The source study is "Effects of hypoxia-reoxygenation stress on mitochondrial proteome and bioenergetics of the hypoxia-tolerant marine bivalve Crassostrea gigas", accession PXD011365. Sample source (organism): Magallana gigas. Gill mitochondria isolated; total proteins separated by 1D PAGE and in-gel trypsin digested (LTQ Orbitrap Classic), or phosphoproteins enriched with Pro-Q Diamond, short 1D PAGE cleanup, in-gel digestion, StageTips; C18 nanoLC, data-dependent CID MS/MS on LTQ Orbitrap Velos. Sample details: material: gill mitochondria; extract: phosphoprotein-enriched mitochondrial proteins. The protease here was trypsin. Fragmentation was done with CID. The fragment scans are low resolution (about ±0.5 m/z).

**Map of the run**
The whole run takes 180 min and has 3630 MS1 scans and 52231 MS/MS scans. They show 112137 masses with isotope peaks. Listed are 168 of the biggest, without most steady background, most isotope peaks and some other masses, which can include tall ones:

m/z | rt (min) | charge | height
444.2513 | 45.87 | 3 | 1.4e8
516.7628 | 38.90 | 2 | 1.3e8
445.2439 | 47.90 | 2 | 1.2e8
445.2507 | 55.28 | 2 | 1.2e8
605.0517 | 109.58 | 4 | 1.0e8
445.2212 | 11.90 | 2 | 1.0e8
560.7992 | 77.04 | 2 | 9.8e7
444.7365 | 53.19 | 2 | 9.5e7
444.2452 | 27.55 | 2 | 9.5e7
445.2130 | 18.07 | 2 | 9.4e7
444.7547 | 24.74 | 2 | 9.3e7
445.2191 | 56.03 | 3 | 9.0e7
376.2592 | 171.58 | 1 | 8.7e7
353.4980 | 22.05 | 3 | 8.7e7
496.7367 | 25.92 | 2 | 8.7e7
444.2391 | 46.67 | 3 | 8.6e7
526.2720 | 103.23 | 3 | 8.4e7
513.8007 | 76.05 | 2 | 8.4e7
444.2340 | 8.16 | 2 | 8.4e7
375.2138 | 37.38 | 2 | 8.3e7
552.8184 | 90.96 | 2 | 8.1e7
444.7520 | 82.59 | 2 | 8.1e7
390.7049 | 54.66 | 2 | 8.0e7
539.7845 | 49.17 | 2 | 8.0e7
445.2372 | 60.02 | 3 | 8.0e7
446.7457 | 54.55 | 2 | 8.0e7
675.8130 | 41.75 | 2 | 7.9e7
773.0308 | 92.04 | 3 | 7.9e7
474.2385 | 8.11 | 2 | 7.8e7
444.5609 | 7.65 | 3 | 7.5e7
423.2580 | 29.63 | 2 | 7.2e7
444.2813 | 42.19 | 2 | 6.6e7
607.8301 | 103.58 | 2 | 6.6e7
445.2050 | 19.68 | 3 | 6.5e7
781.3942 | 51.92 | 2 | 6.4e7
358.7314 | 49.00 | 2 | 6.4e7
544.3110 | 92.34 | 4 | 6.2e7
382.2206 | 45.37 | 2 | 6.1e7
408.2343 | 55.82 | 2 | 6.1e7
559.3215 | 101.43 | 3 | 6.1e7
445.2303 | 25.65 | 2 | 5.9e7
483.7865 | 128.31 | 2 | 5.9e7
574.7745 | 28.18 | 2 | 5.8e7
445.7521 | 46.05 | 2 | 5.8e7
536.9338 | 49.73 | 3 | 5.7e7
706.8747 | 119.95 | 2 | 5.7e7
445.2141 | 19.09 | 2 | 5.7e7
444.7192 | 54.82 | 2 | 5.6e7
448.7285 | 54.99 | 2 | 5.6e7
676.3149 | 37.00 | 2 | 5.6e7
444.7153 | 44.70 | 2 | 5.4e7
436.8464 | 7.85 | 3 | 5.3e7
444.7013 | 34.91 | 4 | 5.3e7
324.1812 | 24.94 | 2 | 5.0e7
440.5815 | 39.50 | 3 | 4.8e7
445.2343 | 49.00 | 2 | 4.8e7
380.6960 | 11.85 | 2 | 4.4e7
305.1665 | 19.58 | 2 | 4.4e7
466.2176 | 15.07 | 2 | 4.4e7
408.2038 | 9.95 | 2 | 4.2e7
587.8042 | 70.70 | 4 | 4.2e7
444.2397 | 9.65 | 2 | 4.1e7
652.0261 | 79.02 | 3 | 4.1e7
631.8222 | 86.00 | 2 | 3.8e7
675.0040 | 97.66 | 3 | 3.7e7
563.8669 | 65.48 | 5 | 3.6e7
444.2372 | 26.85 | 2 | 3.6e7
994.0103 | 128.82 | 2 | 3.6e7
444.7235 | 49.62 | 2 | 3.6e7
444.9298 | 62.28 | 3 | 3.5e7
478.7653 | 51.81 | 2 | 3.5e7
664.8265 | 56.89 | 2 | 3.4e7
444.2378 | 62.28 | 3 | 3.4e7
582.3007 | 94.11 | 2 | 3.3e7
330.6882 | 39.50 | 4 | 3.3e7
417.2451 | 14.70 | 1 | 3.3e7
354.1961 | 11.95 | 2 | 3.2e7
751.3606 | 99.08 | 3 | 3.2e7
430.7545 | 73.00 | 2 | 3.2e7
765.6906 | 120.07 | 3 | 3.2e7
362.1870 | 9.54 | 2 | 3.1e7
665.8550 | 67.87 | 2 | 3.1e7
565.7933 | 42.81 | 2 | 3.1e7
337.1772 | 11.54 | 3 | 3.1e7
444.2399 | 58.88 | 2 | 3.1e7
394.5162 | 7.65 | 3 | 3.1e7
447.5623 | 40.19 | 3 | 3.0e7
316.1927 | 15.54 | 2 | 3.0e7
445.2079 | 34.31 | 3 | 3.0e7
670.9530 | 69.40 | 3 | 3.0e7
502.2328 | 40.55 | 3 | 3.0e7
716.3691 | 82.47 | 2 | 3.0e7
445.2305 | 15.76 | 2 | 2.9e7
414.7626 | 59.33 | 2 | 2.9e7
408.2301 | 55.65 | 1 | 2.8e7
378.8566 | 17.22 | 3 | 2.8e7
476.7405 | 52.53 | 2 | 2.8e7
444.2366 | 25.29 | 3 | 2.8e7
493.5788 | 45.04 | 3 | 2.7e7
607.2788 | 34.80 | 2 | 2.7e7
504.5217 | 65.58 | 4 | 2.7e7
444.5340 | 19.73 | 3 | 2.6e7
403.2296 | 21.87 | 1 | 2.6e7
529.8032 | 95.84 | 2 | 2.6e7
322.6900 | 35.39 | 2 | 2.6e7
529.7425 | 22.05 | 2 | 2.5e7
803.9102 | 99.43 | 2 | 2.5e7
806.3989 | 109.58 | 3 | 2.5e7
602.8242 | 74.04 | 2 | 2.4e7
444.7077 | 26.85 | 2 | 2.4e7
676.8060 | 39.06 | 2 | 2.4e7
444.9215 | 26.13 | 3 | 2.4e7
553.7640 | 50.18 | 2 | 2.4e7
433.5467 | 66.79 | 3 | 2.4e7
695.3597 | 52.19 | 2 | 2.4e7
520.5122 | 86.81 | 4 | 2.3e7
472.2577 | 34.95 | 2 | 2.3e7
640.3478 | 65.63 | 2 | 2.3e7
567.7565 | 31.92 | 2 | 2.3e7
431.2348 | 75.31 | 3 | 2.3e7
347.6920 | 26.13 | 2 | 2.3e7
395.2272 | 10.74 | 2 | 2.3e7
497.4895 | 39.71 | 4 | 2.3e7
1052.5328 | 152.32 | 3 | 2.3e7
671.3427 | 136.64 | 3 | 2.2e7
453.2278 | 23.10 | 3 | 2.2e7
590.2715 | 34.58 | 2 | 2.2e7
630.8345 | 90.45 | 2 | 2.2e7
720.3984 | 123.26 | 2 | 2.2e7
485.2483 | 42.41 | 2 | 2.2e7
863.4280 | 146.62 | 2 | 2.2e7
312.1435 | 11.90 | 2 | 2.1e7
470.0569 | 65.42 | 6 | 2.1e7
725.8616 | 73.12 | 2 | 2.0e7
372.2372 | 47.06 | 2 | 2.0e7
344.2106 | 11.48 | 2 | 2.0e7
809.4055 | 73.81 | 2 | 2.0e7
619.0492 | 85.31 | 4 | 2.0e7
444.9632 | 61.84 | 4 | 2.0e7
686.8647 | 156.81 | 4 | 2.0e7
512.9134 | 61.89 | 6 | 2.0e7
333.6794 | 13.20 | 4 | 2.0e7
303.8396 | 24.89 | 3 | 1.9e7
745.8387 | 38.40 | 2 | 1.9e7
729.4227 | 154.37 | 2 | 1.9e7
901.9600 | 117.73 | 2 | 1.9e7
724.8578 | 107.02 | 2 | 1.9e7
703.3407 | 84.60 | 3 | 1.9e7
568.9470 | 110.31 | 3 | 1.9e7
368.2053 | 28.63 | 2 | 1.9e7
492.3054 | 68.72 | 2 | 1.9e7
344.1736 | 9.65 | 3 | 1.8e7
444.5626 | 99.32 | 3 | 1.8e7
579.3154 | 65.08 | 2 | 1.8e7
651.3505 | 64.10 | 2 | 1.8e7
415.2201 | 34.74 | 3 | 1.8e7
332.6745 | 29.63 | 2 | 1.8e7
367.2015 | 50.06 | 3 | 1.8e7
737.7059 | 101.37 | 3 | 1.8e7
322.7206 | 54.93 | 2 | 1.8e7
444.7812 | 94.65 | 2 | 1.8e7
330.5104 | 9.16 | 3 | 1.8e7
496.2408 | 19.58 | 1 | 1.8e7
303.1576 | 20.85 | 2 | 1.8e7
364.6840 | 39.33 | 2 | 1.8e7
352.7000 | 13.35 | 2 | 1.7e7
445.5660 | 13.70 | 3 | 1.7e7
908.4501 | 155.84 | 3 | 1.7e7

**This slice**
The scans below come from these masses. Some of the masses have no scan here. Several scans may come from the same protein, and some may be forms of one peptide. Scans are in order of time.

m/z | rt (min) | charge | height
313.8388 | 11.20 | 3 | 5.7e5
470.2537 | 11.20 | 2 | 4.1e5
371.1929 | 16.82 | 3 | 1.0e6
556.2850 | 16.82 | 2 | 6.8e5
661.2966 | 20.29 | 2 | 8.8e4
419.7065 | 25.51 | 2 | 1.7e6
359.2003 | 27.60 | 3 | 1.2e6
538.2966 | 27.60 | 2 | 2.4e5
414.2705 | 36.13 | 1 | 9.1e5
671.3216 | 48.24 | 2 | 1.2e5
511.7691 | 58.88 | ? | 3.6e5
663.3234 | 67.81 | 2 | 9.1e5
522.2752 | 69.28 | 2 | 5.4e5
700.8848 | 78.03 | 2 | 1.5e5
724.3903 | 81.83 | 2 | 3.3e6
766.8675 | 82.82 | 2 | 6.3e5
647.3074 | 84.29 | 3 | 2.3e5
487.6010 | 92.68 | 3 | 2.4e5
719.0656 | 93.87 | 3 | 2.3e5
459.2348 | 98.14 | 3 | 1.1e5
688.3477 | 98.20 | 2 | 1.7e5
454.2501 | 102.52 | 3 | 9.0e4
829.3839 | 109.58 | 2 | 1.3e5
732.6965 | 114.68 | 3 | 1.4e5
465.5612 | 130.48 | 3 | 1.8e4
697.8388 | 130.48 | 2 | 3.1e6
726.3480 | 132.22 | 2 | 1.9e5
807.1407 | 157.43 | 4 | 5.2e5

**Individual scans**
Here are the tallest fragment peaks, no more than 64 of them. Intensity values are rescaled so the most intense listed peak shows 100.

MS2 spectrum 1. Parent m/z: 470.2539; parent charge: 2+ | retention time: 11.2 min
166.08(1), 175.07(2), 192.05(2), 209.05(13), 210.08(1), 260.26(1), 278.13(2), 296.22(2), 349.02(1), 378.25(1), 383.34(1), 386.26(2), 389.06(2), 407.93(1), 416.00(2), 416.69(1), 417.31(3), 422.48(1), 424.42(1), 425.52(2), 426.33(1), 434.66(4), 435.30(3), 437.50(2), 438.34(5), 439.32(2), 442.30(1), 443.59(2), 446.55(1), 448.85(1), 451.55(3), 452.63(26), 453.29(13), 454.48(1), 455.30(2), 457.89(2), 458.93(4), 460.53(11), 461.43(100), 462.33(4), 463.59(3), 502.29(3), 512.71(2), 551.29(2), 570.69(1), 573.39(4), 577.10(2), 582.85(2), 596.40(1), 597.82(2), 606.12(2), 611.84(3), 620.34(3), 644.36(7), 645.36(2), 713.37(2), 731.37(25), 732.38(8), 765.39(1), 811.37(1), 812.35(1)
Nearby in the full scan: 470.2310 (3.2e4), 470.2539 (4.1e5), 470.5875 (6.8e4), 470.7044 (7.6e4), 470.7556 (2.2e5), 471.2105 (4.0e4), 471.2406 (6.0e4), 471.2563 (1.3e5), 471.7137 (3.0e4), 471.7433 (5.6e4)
Explained peaks: b2 209.05 | b3-H2O 278.13 | b3 296.22 | b5 438.34 | b5 13C 439.32 | precursor-H2O++ 461.43 | y4 502.29 | y5 573.39 | y6 644.36 | y6 13C 645.36 | y7 731.37 | y7 13C 732.38
Hits:
1) AHSAALVDR	confident
From: MICOS complex subunit (A0A8W8L7J2, Magallana gigas)

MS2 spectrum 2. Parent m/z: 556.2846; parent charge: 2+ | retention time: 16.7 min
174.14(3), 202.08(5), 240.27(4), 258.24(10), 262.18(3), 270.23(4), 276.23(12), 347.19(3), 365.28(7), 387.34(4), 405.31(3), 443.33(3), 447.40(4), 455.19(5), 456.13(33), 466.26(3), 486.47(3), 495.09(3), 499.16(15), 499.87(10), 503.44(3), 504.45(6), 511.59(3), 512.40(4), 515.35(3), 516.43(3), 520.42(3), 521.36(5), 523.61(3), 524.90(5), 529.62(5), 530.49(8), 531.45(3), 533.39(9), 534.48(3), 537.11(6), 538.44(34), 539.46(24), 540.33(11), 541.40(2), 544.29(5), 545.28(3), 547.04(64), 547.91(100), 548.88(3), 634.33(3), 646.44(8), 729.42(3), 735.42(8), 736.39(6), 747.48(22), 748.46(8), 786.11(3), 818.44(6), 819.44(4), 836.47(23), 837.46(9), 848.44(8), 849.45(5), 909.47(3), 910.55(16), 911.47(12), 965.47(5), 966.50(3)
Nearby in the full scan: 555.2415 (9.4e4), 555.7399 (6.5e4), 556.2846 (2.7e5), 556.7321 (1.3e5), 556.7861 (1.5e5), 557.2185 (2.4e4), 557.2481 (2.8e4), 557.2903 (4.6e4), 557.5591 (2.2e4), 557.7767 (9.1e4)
Explained peaks: a2 174.14 | b2 202.08 | y2-H2O or y4-H2O++ 258.24 | y2 276.23 | b3-H2O 347.19 | b3 365.28 | y3-H2O 387.34 | y3 405.31 | y7++ 456.13 | b4 466.26 | y4-H2O 515.35 | y4 533.39 | y4 13C 534.48 | precursor-H2O++ 547.04 | y5 646.44 | y6-H2O 729.42 | y6 747.48 | y6 13C 748.46 | b7-H2O 818.44 | b7 836.47 | b7 13C 837.46 | y7 910.55 | y7 13C 911.47 | b8 965.47 | b8 13C 966.50
Hits:
1) NSYTLKEEK	confident
From: MICOS complex subunit (A0A8W8L7J2, Magallana gigas)

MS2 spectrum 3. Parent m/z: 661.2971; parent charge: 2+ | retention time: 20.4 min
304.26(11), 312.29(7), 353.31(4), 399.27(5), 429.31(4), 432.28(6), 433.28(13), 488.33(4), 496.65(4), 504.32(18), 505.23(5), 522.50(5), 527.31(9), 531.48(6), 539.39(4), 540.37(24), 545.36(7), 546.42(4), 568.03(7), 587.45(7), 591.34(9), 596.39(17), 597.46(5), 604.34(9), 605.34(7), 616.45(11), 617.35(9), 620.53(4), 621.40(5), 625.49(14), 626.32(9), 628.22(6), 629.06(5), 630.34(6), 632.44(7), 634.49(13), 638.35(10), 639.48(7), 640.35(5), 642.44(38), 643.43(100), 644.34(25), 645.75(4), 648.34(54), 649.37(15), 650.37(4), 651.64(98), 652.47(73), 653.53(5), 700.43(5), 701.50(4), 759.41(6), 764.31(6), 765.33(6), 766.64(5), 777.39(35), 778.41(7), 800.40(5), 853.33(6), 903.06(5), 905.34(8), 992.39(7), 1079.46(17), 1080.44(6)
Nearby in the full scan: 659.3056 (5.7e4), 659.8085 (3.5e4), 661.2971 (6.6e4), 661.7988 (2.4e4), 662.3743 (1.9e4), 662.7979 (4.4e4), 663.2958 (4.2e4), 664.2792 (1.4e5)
Explained peaks: y2 304.26 | b3-H2O 312.29 | b4-H2O 399.27 | y3 433.28 | y4 504.32 | y4 13C 505.23 | b5-H2O 527.31 | y10++ 540.37 | b5 545.36 | y5 591.34 | y6-H2O 630.34 | y6 648.34 | y6 13C 649.37 | y7-H2O 759.41 | y7 777.39 | y7 13C 778.41 | b8-H2O 800.40 | y8 905.34 | y9 992.39 | y10 1079.46 | y10 13C 1080.44
Hits:
1) ELSSQEGSAEER	confident
From: Lysophospholipid acyltransferase 7 (A0A8W8JFF0, Magallana gigas)

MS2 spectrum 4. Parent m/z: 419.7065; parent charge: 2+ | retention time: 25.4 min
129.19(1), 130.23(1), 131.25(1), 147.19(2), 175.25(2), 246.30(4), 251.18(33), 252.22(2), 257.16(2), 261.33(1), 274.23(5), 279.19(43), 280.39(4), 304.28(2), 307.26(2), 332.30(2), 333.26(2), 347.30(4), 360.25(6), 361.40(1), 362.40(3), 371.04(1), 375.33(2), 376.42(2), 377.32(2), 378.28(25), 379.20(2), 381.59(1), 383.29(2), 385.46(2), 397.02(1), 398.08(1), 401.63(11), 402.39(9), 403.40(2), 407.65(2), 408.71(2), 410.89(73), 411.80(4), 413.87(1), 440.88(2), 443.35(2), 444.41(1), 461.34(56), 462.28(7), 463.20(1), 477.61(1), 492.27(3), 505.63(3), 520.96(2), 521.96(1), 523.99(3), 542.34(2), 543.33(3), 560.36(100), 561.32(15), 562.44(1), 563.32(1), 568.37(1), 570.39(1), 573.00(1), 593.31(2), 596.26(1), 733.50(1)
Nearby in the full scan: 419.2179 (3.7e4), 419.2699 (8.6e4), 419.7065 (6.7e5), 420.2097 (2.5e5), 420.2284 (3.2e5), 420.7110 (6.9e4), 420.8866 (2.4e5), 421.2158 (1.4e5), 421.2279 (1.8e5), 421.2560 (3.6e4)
Explained peaks: y1 175.25 | y2 246.30 | a2 251.18 | b2 279.19 | y3 347.30 | b3-H2O 360.25 | b3-H2O 13C 361.40 | y6++ 362.40 | b3 378.28 | b3 13C 379.20 | precursor-H2O++ 410.89 | y4 461.34 | y4 13C 462.28 | b4 492.27 | y5-NH3 543.33 | y5 560.36 | y5 13C 561.32 | b5 593.31
Hits:
1) DYVNTAR	confident
From: MICOS complex subunit (A0A8W8L7J2, Magallana gigas)

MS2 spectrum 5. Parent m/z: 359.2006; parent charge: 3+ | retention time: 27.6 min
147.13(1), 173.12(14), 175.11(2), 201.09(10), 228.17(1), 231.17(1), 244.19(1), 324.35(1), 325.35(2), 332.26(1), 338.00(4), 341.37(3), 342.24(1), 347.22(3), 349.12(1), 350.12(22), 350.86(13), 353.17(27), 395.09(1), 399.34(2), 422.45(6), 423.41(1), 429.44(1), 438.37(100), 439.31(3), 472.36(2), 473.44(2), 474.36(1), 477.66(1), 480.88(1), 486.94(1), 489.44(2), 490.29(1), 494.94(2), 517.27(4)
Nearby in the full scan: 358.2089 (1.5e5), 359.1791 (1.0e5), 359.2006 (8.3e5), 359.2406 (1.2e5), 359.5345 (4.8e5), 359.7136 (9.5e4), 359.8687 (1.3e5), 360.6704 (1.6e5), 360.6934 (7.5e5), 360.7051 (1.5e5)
Explained peaks: a2 173.12 | b2 201.09 | b7-H2O++ or b7-NH3++ 350.12 | precursor-H2O+++ 353.17 | y8++ 438.37 | b5 472.36
Hits:
1) SLSLAPFANR	fairly confident
From: Zinc finger CCCH domain-containing protein 3 (A0A8W8KCF2, Magallana gigas)

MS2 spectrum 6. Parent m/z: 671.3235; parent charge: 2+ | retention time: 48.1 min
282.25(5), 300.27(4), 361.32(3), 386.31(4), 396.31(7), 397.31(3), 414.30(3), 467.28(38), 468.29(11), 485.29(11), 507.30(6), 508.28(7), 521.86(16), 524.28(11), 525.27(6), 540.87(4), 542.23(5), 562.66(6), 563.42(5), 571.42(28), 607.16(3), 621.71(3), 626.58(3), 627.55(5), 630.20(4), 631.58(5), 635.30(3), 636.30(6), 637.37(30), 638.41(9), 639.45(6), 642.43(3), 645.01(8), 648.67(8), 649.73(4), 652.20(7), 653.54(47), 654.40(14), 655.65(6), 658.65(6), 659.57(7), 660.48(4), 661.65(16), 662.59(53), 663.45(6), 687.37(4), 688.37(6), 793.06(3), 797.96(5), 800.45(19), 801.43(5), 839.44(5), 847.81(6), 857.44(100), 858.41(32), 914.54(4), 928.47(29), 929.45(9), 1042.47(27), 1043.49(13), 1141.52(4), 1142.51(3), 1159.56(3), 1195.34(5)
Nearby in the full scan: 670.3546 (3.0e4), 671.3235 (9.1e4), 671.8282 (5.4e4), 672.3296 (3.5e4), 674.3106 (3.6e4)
Explained peaks: no ion series assigned
Hits: no confident match

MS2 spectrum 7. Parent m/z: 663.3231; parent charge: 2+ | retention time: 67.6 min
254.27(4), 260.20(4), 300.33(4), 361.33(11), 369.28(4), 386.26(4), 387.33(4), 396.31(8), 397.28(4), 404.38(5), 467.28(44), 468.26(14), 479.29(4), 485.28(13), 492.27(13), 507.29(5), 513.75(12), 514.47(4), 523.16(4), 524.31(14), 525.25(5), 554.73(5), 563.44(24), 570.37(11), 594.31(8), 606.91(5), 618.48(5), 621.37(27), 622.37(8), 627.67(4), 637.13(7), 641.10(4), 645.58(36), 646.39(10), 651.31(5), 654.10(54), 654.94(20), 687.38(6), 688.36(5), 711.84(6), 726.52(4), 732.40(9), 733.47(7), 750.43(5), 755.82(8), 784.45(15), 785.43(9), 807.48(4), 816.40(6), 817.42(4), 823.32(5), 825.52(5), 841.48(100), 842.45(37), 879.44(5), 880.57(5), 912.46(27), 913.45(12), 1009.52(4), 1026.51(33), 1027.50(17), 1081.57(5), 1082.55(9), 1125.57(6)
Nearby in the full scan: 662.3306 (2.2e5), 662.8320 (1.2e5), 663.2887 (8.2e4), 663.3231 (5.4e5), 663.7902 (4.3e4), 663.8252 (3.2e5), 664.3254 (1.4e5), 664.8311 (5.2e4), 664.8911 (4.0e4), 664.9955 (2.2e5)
Explained peaks: no ion series assigned
Hits: no peptide assigned

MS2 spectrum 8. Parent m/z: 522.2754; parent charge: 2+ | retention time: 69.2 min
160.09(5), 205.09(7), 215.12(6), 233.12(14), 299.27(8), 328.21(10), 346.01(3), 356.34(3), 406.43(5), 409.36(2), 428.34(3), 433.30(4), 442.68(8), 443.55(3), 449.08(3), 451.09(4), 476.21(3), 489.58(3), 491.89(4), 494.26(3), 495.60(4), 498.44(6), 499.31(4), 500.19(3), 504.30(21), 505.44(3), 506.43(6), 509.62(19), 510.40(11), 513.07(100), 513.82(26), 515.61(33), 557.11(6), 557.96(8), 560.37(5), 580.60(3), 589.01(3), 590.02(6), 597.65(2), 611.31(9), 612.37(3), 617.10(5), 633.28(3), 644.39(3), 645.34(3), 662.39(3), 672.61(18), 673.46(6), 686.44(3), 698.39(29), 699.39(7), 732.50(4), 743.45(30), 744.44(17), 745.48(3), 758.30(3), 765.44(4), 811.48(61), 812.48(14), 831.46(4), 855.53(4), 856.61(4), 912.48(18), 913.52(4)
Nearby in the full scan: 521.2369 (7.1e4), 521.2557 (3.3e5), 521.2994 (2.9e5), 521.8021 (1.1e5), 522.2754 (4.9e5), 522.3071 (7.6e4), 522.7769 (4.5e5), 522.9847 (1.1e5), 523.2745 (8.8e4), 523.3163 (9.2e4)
Explained peaks: a2 205.09 | b2-H2O 215.12 | b2 233.12 | b3-H2O 328.21 | b4 433.30 | precursor-H2O++ 513.07 | y5 611.31 | y5 13C 612.37 | y6 698.39 | y6 13C 699.39 | y7 811.48 | y7 13C 812.48 | y8 912.48 | y8 13C 913.52
Hits:
1) MTLSTYSLK	confident
From: FERM domain-containing protein 8 (A0A8W8IE56, Magallana gigas)

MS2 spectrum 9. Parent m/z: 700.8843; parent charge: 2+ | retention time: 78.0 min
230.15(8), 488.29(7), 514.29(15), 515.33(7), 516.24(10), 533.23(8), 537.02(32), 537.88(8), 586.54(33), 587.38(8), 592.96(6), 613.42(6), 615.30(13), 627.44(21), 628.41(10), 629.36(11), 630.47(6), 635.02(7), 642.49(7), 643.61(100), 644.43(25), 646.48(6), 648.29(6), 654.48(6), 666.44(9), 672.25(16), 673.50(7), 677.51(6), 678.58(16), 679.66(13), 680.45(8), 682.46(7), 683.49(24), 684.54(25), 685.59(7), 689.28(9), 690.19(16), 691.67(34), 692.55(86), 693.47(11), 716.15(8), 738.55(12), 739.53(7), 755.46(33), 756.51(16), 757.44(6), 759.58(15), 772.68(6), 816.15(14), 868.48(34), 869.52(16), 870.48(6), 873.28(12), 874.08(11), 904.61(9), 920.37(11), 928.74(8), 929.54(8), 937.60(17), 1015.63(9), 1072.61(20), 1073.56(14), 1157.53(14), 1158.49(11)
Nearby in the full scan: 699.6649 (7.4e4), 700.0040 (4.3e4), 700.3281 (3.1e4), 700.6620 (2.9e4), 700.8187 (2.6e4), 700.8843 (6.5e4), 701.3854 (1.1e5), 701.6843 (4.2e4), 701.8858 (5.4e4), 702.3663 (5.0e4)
Explained peaks: b2 230.15 | y4 514.29 | b5-NH3 516.24 | b5 533.23 | y9++ 537.02 | y10++ 586.54 | y5 627.44 | y5 13C 628.41 | b6-NH3 629.36 | y11++ 643.61 | b6 646.48 | precursor-H2O++ 691.67 | y6 755.46 | y6 13C 756.51 | y7 868.48 | y7 13C 869.52 | y8 1015.63 | y9 1072.61 | y9 13C 1073.56 | b10 1157.53 | b10 13C 1158.49
Hits:
1) N[Deamidated]NVGFIQLNRPK	leaning
2) NN[Deamidated]VGFIQLNRPK	doubtful
Localization is not certain.
From: Enoyl-CoA hydratase, mitochondrial (A0A8W8ICD2, Magallana gigas)

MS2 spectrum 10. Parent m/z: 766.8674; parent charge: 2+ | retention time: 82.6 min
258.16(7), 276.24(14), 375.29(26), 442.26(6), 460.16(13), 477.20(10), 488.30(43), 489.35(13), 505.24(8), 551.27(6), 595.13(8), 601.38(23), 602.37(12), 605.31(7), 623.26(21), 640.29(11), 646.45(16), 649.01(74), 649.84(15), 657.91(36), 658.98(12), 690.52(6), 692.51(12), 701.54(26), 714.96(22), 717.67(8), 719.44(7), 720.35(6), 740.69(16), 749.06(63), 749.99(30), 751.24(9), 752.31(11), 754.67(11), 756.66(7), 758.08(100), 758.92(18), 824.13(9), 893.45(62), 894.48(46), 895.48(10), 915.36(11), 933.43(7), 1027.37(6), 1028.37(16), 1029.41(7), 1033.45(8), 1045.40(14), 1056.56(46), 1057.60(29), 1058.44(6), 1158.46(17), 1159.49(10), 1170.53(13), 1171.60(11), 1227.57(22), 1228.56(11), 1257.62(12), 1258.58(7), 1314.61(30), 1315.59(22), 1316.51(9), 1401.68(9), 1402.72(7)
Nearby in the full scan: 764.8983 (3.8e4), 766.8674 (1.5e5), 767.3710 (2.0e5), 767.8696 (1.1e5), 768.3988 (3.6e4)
Explained peaks: y2-H2O 258.16 | y2 276.24 | y3 375.29 | b5-NH3 460.16 | b5 477.20 | y4 488.30 | y4 13C 489.35 | y5 601.38 | y10-H2O++ 605.31 | b6-NH3 623.26 | b6 640.29 | y11-H2O++ 649.01 | y11++ 657.91 | y12-H2O++ 692.51 | y12++ 701.54 | b7-H2O 751.24 | b7-NH3 752.31 | precursor-H2O++ 758.08 | y7 893.45 | y7 13C 894.48 | b8-NH3 915.36 | b9-H2O 1027.37 | b9-NH3 1028.37 | b9-NH3 13C 1029.41 | b9 1045.40 | y8 1056.56 | y8 13C 1057.60 | b10 1158.46 | b10 13C 1159.49 | y9 1170.53 | y9 13C 1171.60 | y10 1227.57 | y10 13C 1228.56 | b11 1257.62 | b11 13C 1258.58 | y11 1314.61 | y11 13C 1315.59 | y12 1401.68 | y12 13C 1402.72
Hits:
1) MSSGNYEYIIVEK	confident
From: Enoyl-CoA hydratase, mitochondrial (A0A8W8ICD2, Magallana gigas)

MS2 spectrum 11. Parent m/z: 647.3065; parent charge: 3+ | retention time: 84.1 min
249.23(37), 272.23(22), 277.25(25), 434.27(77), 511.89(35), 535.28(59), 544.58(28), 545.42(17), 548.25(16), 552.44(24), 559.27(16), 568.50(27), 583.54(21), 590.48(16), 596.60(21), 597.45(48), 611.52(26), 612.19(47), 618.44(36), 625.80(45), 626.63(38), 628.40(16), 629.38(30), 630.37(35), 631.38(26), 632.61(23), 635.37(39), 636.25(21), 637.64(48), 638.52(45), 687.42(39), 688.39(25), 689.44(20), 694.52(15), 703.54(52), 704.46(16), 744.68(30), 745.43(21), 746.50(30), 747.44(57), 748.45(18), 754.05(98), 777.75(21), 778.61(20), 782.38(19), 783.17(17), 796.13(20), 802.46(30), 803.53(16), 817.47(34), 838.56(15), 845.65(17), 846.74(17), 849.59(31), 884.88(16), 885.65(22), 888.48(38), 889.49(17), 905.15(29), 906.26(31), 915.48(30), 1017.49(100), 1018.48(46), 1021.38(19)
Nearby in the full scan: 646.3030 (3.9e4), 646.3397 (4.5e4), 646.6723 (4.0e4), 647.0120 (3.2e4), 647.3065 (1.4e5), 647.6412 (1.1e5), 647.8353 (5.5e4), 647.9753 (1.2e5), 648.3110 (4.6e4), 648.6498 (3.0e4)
Explained peaks: a2 249.23 | y2-H2O 272.23 | b2 277.25 | y4 434.27 | y5 535.28 | b10++ 597.45 | b5 635.37 | b5 13C 636.25 | b12-H2O++ 694.52 | b12++ 703.54 | y7 747.44 | y7 13C 748.45 | b13++ 754.05 | b14++ 782.38
Hits:
1) FEKDDDVGC[Propionamide]IVLTGSDR	leaning
From: Enoyl-CoA hydratase, mitochondrial (A0A8W8ICD2, Magallana gigas), if the peptide is right

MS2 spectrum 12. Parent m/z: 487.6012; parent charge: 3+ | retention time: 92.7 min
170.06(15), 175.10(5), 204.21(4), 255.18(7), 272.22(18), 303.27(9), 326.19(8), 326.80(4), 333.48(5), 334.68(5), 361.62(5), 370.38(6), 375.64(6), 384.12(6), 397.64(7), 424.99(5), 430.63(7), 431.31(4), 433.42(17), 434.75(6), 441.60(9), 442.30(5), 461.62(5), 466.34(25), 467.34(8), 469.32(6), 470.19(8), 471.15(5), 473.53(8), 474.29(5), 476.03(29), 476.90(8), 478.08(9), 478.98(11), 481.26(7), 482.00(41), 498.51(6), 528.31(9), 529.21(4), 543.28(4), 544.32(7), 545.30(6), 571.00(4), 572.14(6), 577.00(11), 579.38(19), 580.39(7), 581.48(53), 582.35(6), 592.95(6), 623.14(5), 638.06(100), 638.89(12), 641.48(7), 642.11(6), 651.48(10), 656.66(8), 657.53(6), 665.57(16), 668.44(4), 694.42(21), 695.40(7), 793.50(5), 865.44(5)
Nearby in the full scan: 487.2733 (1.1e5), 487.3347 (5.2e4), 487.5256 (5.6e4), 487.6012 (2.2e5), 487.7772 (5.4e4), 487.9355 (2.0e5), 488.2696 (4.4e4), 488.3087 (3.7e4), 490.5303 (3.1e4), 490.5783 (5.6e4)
Explained peaks: y2 204.21 | a2 272.22 | y3 303.27 | b7++ 441.60 | y4 466.34 | y4 13C 467.34 | precursor-H2O+++ 482.00 | y5 579.38 | y5 13C 580.39 | y10++ 581.48 | y11++ 638.06 | b5-NH3 651.48 | b5 668.44 | y6 694.42 | y6 13C 695.40 | y7 793.50
Hits:
1) WIRPDVDLYVGK	confident
From: Allene oxide synthase-lipoxygenase protein (CGI_10005273, K1QGU5, Magallana gigas)

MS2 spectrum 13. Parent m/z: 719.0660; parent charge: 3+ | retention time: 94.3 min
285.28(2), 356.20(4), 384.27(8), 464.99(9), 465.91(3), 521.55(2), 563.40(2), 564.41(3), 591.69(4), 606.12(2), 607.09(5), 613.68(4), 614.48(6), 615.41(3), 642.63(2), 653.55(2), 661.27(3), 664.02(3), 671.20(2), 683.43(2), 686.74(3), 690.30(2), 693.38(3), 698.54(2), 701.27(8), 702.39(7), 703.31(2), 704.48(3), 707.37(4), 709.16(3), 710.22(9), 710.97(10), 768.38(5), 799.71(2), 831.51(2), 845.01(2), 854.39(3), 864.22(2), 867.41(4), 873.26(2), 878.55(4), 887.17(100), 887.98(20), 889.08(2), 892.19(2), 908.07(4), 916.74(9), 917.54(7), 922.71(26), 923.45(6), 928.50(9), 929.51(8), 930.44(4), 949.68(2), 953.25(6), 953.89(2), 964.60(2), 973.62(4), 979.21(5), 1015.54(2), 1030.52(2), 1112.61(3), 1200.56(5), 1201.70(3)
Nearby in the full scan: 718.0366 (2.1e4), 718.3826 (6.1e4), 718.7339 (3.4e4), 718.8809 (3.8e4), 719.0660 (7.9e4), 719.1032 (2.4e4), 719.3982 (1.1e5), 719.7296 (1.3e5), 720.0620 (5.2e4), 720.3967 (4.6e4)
Explained peaks: y8++ 464.99 | b10++ 563.40 | y12++ 664.02 | b13++ 710.97 | y7 831.51 | y8 928.50
Hits:
1) VLKEDENVVVTPPPTFTLR with an M+1 precursor	tentative
From: Uncharacterized protein (CGI_10027408, K1QLI8, Magallana gigas), if the peptide is right

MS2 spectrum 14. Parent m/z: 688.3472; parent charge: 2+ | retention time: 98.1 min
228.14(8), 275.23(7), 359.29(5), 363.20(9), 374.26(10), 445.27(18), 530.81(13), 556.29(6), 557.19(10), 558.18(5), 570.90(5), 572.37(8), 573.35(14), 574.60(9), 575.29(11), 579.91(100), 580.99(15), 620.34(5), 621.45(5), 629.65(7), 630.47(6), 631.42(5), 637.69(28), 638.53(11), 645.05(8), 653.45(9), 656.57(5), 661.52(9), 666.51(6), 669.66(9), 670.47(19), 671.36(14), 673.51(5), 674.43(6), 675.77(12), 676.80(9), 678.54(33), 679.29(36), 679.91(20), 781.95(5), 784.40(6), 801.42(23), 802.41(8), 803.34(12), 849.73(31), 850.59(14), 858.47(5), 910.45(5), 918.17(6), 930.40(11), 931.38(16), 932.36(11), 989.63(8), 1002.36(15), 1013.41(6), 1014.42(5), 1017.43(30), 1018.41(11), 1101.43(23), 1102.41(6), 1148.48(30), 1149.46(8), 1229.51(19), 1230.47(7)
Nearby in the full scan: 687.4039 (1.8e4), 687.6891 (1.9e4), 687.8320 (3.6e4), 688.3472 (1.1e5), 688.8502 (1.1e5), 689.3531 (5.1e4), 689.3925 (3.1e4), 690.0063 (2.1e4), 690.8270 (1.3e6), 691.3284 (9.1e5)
Explained peaks: b2 228.14 | y2 275.23 | b3 359.29 | y3 374.26 | y4 445.27 | y5-NH3 556.29 | b5-H2O 557.19 | y5 573.35 | b5 575.29 | precursor-H2O++ 679.29 | y7-NH3 784.40 | y7 801.42 | y7 13C 802.41 | b7 803.34 | y8 930.40 | b8 931.38 | b8 13C 932.36 | b9 1002.36 | y9 1017.43 | y9 13C 1018.41 | b10 1101.43 | b10 13C 1102.41 | y10 1148.48 | y10 13C 1149.46 | b11 1229.51 | b11 13C 1230.47
Hits:
1) [Carbamidomethyl]-GLMSELDQAVQK	fairly confident
From: Enoyl-CoA hydratase, mitochondrial (A0A8W8ICD2, Magallana gigas)

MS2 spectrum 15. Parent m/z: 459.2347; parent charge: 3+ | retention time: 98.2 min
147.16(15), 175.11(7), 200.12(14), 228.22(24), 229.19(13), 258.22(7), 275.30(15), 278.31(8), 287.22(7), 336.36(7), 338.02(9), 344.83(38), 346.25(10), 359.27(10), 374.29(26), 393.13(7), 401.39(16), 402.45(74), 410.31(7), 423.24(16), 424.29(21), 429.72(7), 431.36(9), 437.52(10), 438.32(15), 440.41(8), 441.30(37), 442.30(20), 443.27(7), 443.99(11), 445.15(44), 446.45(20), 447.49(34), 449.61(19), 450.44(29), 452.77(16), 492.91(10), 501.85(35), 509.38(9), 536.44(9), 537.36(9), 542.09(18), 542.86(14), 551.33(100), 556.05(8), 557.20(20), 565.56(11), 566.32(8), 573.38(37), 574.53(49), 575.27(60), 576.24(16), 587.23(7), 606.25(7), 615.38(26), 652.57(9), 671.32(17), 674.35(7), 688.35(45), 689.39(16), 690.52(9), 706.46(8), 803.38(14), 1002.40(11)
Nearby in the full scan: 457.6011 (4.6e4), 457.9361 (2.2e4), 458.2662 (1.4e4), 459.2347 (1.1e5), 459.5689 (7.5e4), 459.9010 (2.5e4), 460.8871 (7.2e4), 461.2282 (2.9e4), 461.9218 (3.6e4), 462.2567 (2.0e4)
The same neutral mass as scan 14, at another charge and at about the same time. The peaks in common include scan 14's b3, b5, b7, b9, y2, y3, y4 and y5.
Explained peaks: y1 147.16 | a2 200.12 | b2 228.22 | y2-NH3 258.22 | y2 275.30 | y5++ 287.22 | y6++ or b6++ 344.83 | b3 359.27 | y3 374.29 | y7++ 401.39 | b7++ 402.45 | y4 445.15 | b9-H2O++ 492.91 | b9++ 501.85 | y9++ 509.38 | b10++ 551.33 | b5-H2O 557.20 | y5 573.38 | y10++ 574.53 | b5 575.27 | b5 13C 576.24 | b11-H2O++ 606.25 | b11++ 615.38 | y6-NH3 671.32 | y6 or b6 688.35 | b7 803.38 | b9 1002.40
Hits:
1) [Carbamidomethyl]-GLMSELDQAVQK	leaning
From: Enoyl-CoA hydratase, mitochondrial (A0A8W8ICD2, Magallana gigas), if the peptide is right

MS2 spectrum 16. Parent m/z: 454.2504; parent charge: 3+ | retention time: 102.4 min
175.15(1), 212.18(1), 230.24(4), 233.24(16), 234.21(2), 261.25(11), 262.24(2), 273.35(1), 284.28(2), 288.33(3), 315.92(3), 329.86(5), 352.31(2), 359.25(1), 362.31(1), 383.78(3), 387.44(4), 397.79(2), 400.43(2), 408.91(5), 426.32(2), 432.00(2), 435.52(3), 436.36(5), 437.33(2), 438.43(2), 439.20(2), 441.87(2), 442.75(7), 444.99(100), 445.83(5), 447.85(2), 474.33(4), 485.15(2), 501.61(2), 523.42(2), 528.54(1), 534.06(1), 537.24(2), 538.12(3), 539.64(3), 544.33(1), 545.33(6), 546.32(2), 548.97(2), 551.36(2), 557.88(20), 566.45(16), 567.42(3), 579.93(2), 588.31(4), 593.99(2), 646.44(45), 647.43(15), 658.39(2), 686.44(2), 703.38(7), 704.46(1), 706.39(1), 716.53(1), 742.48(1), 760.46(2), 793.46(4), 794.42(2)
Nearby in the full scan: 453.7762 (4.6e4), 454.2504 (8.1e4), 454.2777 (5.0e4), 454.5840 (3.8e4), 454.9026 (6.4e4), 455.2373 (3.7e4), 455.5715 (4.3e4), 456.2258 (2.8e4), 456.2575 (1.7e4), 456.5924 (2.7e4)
Explained peaks: b2 230.24 | y2 288.33 | b6++ 329.86 | y5++ 352.31 | b7++ 387.44 | y6++ 408.91 | y3 474.33 | b9++ 537.24 | b5 545.33 | b5 13C 546.32 | y9++ 566.45 | y4 588.31 | b10++ 593.99 | b6 658.39 | y5 703.38 | y5 13C 704.46
Hits:
1) TKPAFLDNWLR	confident
From: Allene oxide synthase-lipoxygenase protein (CGI_10005273, K1QGU5, Magallana gigas)

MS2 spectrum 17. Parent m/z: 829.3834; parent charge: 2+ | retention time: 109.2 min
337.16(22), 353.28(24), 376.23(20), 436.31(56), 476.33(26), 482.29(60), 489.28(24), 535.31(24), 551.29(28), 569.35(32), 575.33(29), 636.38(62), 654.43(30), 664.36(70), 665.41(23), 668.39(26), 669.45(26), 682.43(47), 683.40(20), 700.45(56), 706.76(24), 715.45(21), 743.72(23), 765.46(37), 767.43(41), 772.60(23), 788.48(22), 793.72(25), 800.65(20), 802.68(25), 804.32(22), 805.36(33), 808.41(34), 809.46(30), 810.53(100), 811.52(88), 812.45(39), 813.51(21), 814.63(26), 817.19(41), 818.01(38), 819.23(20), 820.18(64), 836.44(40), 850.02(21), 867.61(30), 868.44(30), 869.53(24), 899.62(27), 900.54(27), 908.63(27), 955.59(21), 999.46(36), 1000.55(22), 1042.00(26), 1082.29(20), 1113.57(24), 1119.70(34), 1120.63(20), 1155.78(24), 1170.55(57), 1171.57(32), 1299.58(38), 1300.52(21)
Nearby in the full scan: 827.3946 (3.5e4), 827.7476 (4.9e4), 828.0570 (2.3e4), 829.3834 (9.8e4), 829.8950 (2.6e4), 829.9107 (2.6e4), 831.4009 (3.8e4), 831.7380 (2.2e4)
Explained peaks: y3 376.23 | y4 489.28 | y5 636.38 | y12++ 706.76 | y6 765.46 | b7-H2O 804.32 | b7-NH3 805.36 | precursor-H2O++ 820.18 | y7 836.44 | y8 999.46 | y8 13C 1000.55 | y9 1113.57 | y10 1170.55 | y10 13C 1171.57 | y11 1299.58 | y11 13C 1300.52
Hits:
1) MNIEGNYAEFLNSR	confident
From: Allene oxide synthase-lipoxygenase protein (CGI_10005273, K1QGU5, Magallana gigas)

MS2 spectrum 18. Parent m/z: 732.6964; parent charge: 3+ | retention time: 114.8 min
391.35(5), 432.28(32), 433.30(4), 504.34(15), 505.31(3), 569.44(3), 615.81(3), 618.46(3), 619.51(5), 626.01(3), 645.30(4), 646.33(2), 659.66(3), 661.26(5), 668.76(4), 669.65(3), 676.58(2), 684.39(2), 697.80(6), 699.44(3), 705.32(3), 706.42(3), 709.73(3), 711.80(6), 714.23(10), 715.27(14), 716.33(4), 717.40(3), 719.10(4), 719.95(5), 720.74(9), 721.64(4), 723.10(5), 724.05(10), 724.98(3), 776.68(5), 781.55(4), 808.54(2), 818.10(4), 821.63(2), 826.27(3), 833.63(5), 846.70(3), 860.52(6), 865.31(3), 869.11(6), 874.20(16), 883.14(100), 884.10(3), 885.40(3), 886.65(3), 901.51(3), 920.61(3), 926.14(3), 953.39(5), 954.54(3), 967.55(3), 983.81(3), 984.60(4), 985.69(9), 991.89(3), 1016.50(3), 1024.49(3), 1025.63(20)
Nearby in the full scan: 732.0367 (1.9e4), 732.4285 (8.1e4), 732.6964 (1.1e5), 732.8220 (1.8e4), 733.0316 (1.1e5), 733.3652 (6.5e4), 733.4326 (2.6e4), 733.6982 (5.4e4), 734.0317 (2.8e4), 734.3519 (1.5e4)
Explained peaks: y4 432.28 | y4 13C 433.30 | y9++ 504.34 | y6 645.30 | y6 13C 646.33 | b6 684.39 | y7-H2O 714.23 | y7-NH3 715.27 | y7-NH3 13C 716.33 | b13-H2O++ 724.05 | y8 860.52 | b16-H2O++ 874.20 | b16++ 883.14 | b19++ 1025.63
Hits:
1) NNKDVIDTAAFFQSNVPGMK	confident
From: Uncharacterized protein (CGI_10027408, K1QLI8, Magallana gigas)

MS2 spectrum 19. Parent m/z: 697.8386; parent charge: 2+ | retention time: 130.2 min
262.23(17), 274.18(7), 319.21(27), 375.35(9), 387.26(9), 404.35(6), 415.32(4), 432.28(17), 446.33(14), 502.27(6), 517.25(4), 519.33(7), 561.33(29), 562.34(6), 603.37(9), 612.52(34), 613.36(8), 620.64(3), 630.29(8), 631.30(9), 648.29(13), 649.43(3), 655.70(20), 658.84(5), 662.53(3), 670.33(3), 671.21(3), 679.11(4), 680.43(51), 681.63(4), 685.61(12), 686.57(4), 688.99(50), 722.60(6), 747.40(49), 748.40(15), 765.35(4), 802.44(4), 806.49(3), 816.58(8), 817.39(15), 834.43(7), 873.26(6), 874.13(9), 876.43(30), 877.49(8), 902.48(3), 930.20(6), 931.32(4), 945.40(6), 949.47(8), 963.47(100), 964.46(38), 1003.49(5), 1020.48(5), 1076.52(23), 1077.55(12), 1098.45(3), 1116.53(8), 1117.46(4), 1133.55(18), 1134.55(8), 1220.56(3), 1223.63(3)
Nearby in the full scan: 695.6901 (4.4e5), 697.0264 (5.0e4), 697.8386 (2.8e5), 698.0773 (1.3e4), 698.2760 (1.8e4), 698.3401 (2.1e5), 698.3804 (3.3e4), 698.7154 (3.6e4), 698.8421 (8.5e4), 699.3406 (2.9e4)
Explained peaks: y2 262.23 | b3 319.21 | y3 375.35 | a4 404.35 | b4-NH3 415.32 | b4 432.28 | y4 446.33 | b5-NH3 502.27 | b5 519.33 | y5 561.33 | y5 13C 562.34 | y10-H2O++ 603.37 | y10++ 612.52 | b6-H2O 630.29 | b6-NH3 631.30 | b6 648.29 | b6 13C 649.43 | precursor-H2O++ 688.99 | y6 747.40 | y6 13C 748.40 | a7 806.49 | b7-NH3 817.39 | b7 834.43 | y7 876.43 | y7 13C 877.49 | y8-H2O 945.40 | b8 949.47 | y8 963.47 | y8 13C 964.46 | b9-NH3 1003.49 | b9 1020.48 | y9 1076.52 | y9 13C 1077.55 | b10-NH3 1116.53 | b10-NH3 13C 1117.46 | b10 1133.55 | b10 13C 1134.55 | b11 1220.56 | y10 1223.63
Hits:
1) GNFLSEWDALSR	confident
From: Enoyl-CoA hydratase, mitochondrial (A0A8W8ICD2, Magallana gigas)

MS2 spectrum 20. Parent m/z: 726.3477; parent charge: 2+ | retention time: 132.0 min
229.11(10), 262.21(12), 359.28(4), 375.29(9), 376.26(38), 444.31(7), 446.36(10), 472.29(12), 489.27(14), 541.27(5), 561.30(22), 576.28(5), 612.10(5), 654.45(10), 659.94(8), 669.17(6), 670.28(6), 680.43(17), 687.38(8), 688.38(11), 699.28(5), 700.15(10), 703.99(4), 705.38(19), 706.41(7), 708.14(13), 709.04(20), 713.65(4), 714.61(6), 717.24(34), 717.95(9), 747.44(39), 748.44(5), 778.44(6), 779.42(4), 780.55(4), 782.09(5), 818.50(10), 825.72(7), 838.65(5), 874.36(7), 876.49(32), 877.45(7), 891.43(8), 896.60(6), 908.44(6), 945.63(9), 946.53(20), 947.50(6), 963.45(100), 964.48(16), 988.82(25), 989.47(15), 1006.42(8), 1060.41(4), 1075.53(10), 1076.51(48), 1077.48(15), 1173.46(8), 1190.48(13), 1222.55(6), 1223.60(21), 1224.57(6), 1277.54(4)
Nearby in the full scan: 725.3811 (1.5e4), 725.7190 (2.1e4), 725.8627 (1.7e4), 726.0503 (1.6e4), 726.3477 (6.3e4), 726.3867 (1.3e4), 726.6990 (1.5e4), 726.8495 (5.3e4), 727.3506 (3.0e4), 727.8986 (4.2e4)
Compared with scan 19, the neutral mass is about 57.02 Da heavier. Recurring here: scan 19's y3, y4, y5, y6, y7, y8, y9 and y10. Moved by the same mass: scan 19's b3 to 376.26, b4 to 489.27, b5 to 576.28, b6 to 705.38, b7 to 891.43.
Explained peaks: b2 229.11 | y2 262.21 | b3-NH3 359.28 | y3 375.29 | b3 376.26 | y4 446.36 | b4-NH3 472.29 | b4 489.27 | y5 561.30 | b5 576.28 | b6-H2O 687.38 | b6-NH3 688.38 | b6 705.38 | b6 13C 706.41 | precursor-H2O++ 717.24 | y6 747.44 | y6 13C 748.44 | b7-NH3 874.36 | y7 876.49 | y7 13C 877.45 | b7 891.43 | y8-NH3 946.53 | y8-NH3 13C 947.50 | y8 963.45 | y8 13C 964.48 | b8-NH3 989.47 | b8 1006.42 | b9-NH3 1060.41 | y9 1076.51 | b10-NH3 1173.46 | b10 1190.48 | y10 1223.60 | y10 13C 1224.57 | b11 1277.54
Hits:
1) [Carbamidomethyl]-GNFLSEWDALSR	fairly confident
From: Enoyl-CoA hydratase, mitochondrial (A0A8W8ICD2, Magallana gigas)

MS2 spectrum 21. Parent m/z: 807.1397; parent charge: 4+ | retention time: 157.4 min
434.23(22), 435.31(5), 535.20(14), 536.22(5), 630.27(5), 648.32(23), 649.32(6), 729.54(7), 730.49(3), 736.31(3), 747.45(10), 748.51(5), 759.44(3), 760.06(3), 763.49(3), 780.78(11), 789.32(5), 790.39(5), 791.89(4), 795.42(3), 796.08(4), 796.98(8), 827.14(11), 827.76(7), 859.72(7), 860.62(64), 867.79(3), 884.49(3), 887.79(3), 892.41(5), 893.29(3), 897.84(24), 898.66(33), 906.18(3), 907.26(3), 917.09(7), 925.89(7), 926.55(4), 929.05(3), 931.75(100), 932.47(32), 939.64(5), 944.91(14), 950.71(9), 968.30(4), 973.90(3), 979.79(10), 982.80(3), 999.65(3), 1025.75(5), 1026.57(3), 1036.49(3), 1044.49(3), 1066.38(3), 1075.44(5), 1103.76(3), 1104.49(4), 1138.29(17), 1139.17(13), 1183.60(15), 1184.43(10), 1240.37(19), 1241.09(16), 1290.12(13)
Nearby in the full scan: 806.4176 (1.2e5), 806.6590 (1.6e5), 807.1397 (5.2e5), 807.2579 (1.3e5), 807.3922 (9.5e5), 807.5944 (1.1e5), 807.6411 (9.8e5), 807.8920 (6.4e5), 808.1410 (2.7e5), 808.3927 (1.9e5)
Explained peaks: y4 434.23 | y4 13C 435.31 | y5 535.20 | y5 13C 536.22 | y6 648.32 | y6 13C 649.32 | y7 747.45 | y7 13C 748.51 | b22+++ 827.14 | y8 860.62 | b25+++ 931.75 | b26+++ 950.71 | b27+++ 979.79 | b10 1044.49 | b21++ 1183.60 | b22++ 1240.37 | y22++ 1241.09
Hits:
1) GLMSELDQAVQKFEKDDDVGC[Carbamidomethyl]IVLTGSDR	fairly confident
From: Enoyl-CoA hydratase, mitochondrial (A0A8W8ICD2, Magallana gigas)

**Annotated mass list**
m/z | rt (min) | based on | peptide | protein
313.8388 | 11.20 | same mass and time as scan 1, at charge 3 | AHSAALVDR | MICOS complex subunit (A0A8W8L7J2)
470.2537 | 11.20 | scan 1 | AHSAALVDR | MICOS complex subunit (A0A8W8L7J2)
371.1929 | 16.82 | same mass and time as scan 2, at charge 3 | NSYTLKEEK | MICOS complex subunit (A0A8W8L7J2)
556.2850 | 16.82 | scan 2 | NSYTLKEEK | MICOS complex subunit (A0A8W8L7J2)
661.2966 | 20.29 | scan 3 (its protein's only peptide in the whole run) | ELSSQEGSAEER | Lysophospholipid acyltransferase 7 (A0A8W8JFF0) (rests on one peptide)
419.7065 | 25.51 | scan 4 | DYVNTAR | MICOS complex subunit (A0A8W8L7J2)
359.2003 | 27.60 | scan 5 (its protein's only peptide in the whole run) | SLSLAPFANR | Zinc finger CCCH domain-containing protein 3 (A0A8W8KCF2) (rests on one peptide)
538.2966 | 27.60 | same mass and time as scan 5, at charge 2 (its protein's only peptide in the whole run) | SLSLAPFANR | Zinc finger CCCH domain-containing protein 3 (A0A8W8KCF2) (rests on one peptide)
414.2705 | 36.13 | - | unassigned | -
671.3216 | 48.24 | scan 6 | unassigned | -
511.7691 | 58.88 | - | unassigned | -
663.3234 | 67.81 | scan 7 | unassigned | -
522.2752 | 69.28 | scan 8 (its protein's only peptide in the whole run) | MTLSTYSLK | FERM domain-containing protein 8 (A0A8W8IE56) (rests on one peptide)
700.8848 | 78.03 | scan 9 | N[Deamidated]NVGFIQLNRPK (site uncertain) | Enoyl-CoA hydratase, mitochondrial (A0A8W8ICD2)
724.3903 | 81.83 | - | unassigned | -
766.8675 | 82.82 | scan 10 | MSSGNYEYIIVEK | Enoyl-CoA hydratase, mitochondrial (A0A8W8ICD2)
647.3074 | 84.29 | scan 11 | FEKDDDVGC[Propionamide]IVLTGSDR (uncertain) | Enoyl-CoA hydratase, mitochondrial (A0A8W8ICD2), if the peptide is right
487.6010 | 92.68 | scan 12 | WIRPDVDLYVGK | Allene oxide synthase-lipoxygenase protein (K1QGU5)
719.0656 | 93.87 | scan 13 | VLKEDENVVVTPPPTFTLR with an M+1 precursor (uncertain) | Uncharacterized protein (K1QLI8), if the peptide is right
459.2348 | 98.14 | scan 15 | [Carbamidomethyl]-GLMSELDQAVQK (uncertain) | Enoyl-CoA hydratase, mitochondrial (A0A8W8ICD2), if the peptide is right
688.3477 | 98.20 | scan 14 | [Carbamidomethyl]-GLMSELDQAVQK | Enoyl-CoA hydratase, mitochondrial (A0A8W8ICD2)
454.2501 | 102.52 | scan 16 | TKPAFLDNWLR | Allene oxide synthase-lipoxygenase protein (K1QGU5)
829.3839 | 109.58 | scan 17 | MNIEGNYAEFLNSR | Allene oxide synthase-lipoxygenase protein (K1QGU5)
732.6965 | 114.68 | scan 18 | NNKDVIDTAAFFQSNVPGMK | Uncharacterized protein (K1QLI8)
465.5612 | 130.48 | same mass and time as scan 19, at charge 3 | GNFLSEWDALSR | Enoyl-CoA hydratase, mitochondrial (A0A8W8ICD2)
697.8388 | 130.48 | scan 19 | GNFLSEWDALSR | Enoyl-CoA hydratase, mitochondrial (A0A8W8ICD2)
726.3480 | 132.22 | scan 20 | [Carbamidomethyl]-GNFLSEWDALSR | Enoyl-CoA hydratase, mitochondrial (A0A8W8ICD2)
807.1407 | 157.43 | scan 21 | GLMSELDQAVQKFEKDDDVGC[Carbamidomethyl]IVLTGSDR | Enoyl-CoA hydratase, mitochondrial (A0A8W8ICD2)

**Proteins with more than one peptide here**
- Scans 1, 2 and 4: 3 peptides of MICOS complex subunit (A0A8W8L7J2, Magallana gigas). These scans cover residues 61-69, 75-81 and 107-115 of its 194 residues.
- Scans 9, 10, 14, 19, 20 and 21: 5 peptides of Enoyl-CoA hydratase, mitochondrial (A0A8W8ICD2, Magallana gigas). These scans cover residues 34-46, 51-62, 70-98 and 120-131 of its 296 residues. Scans 11 and 15 may belong here too.
- Scans 12, 16 and 17: 3 peptides of Allene oxide synthase-lipoxygenase protein (CGI_10005273, K1QGU5, Magallana gigas). These scans cover residues 10-20, 81-92 and 405-418 of its 638 residues.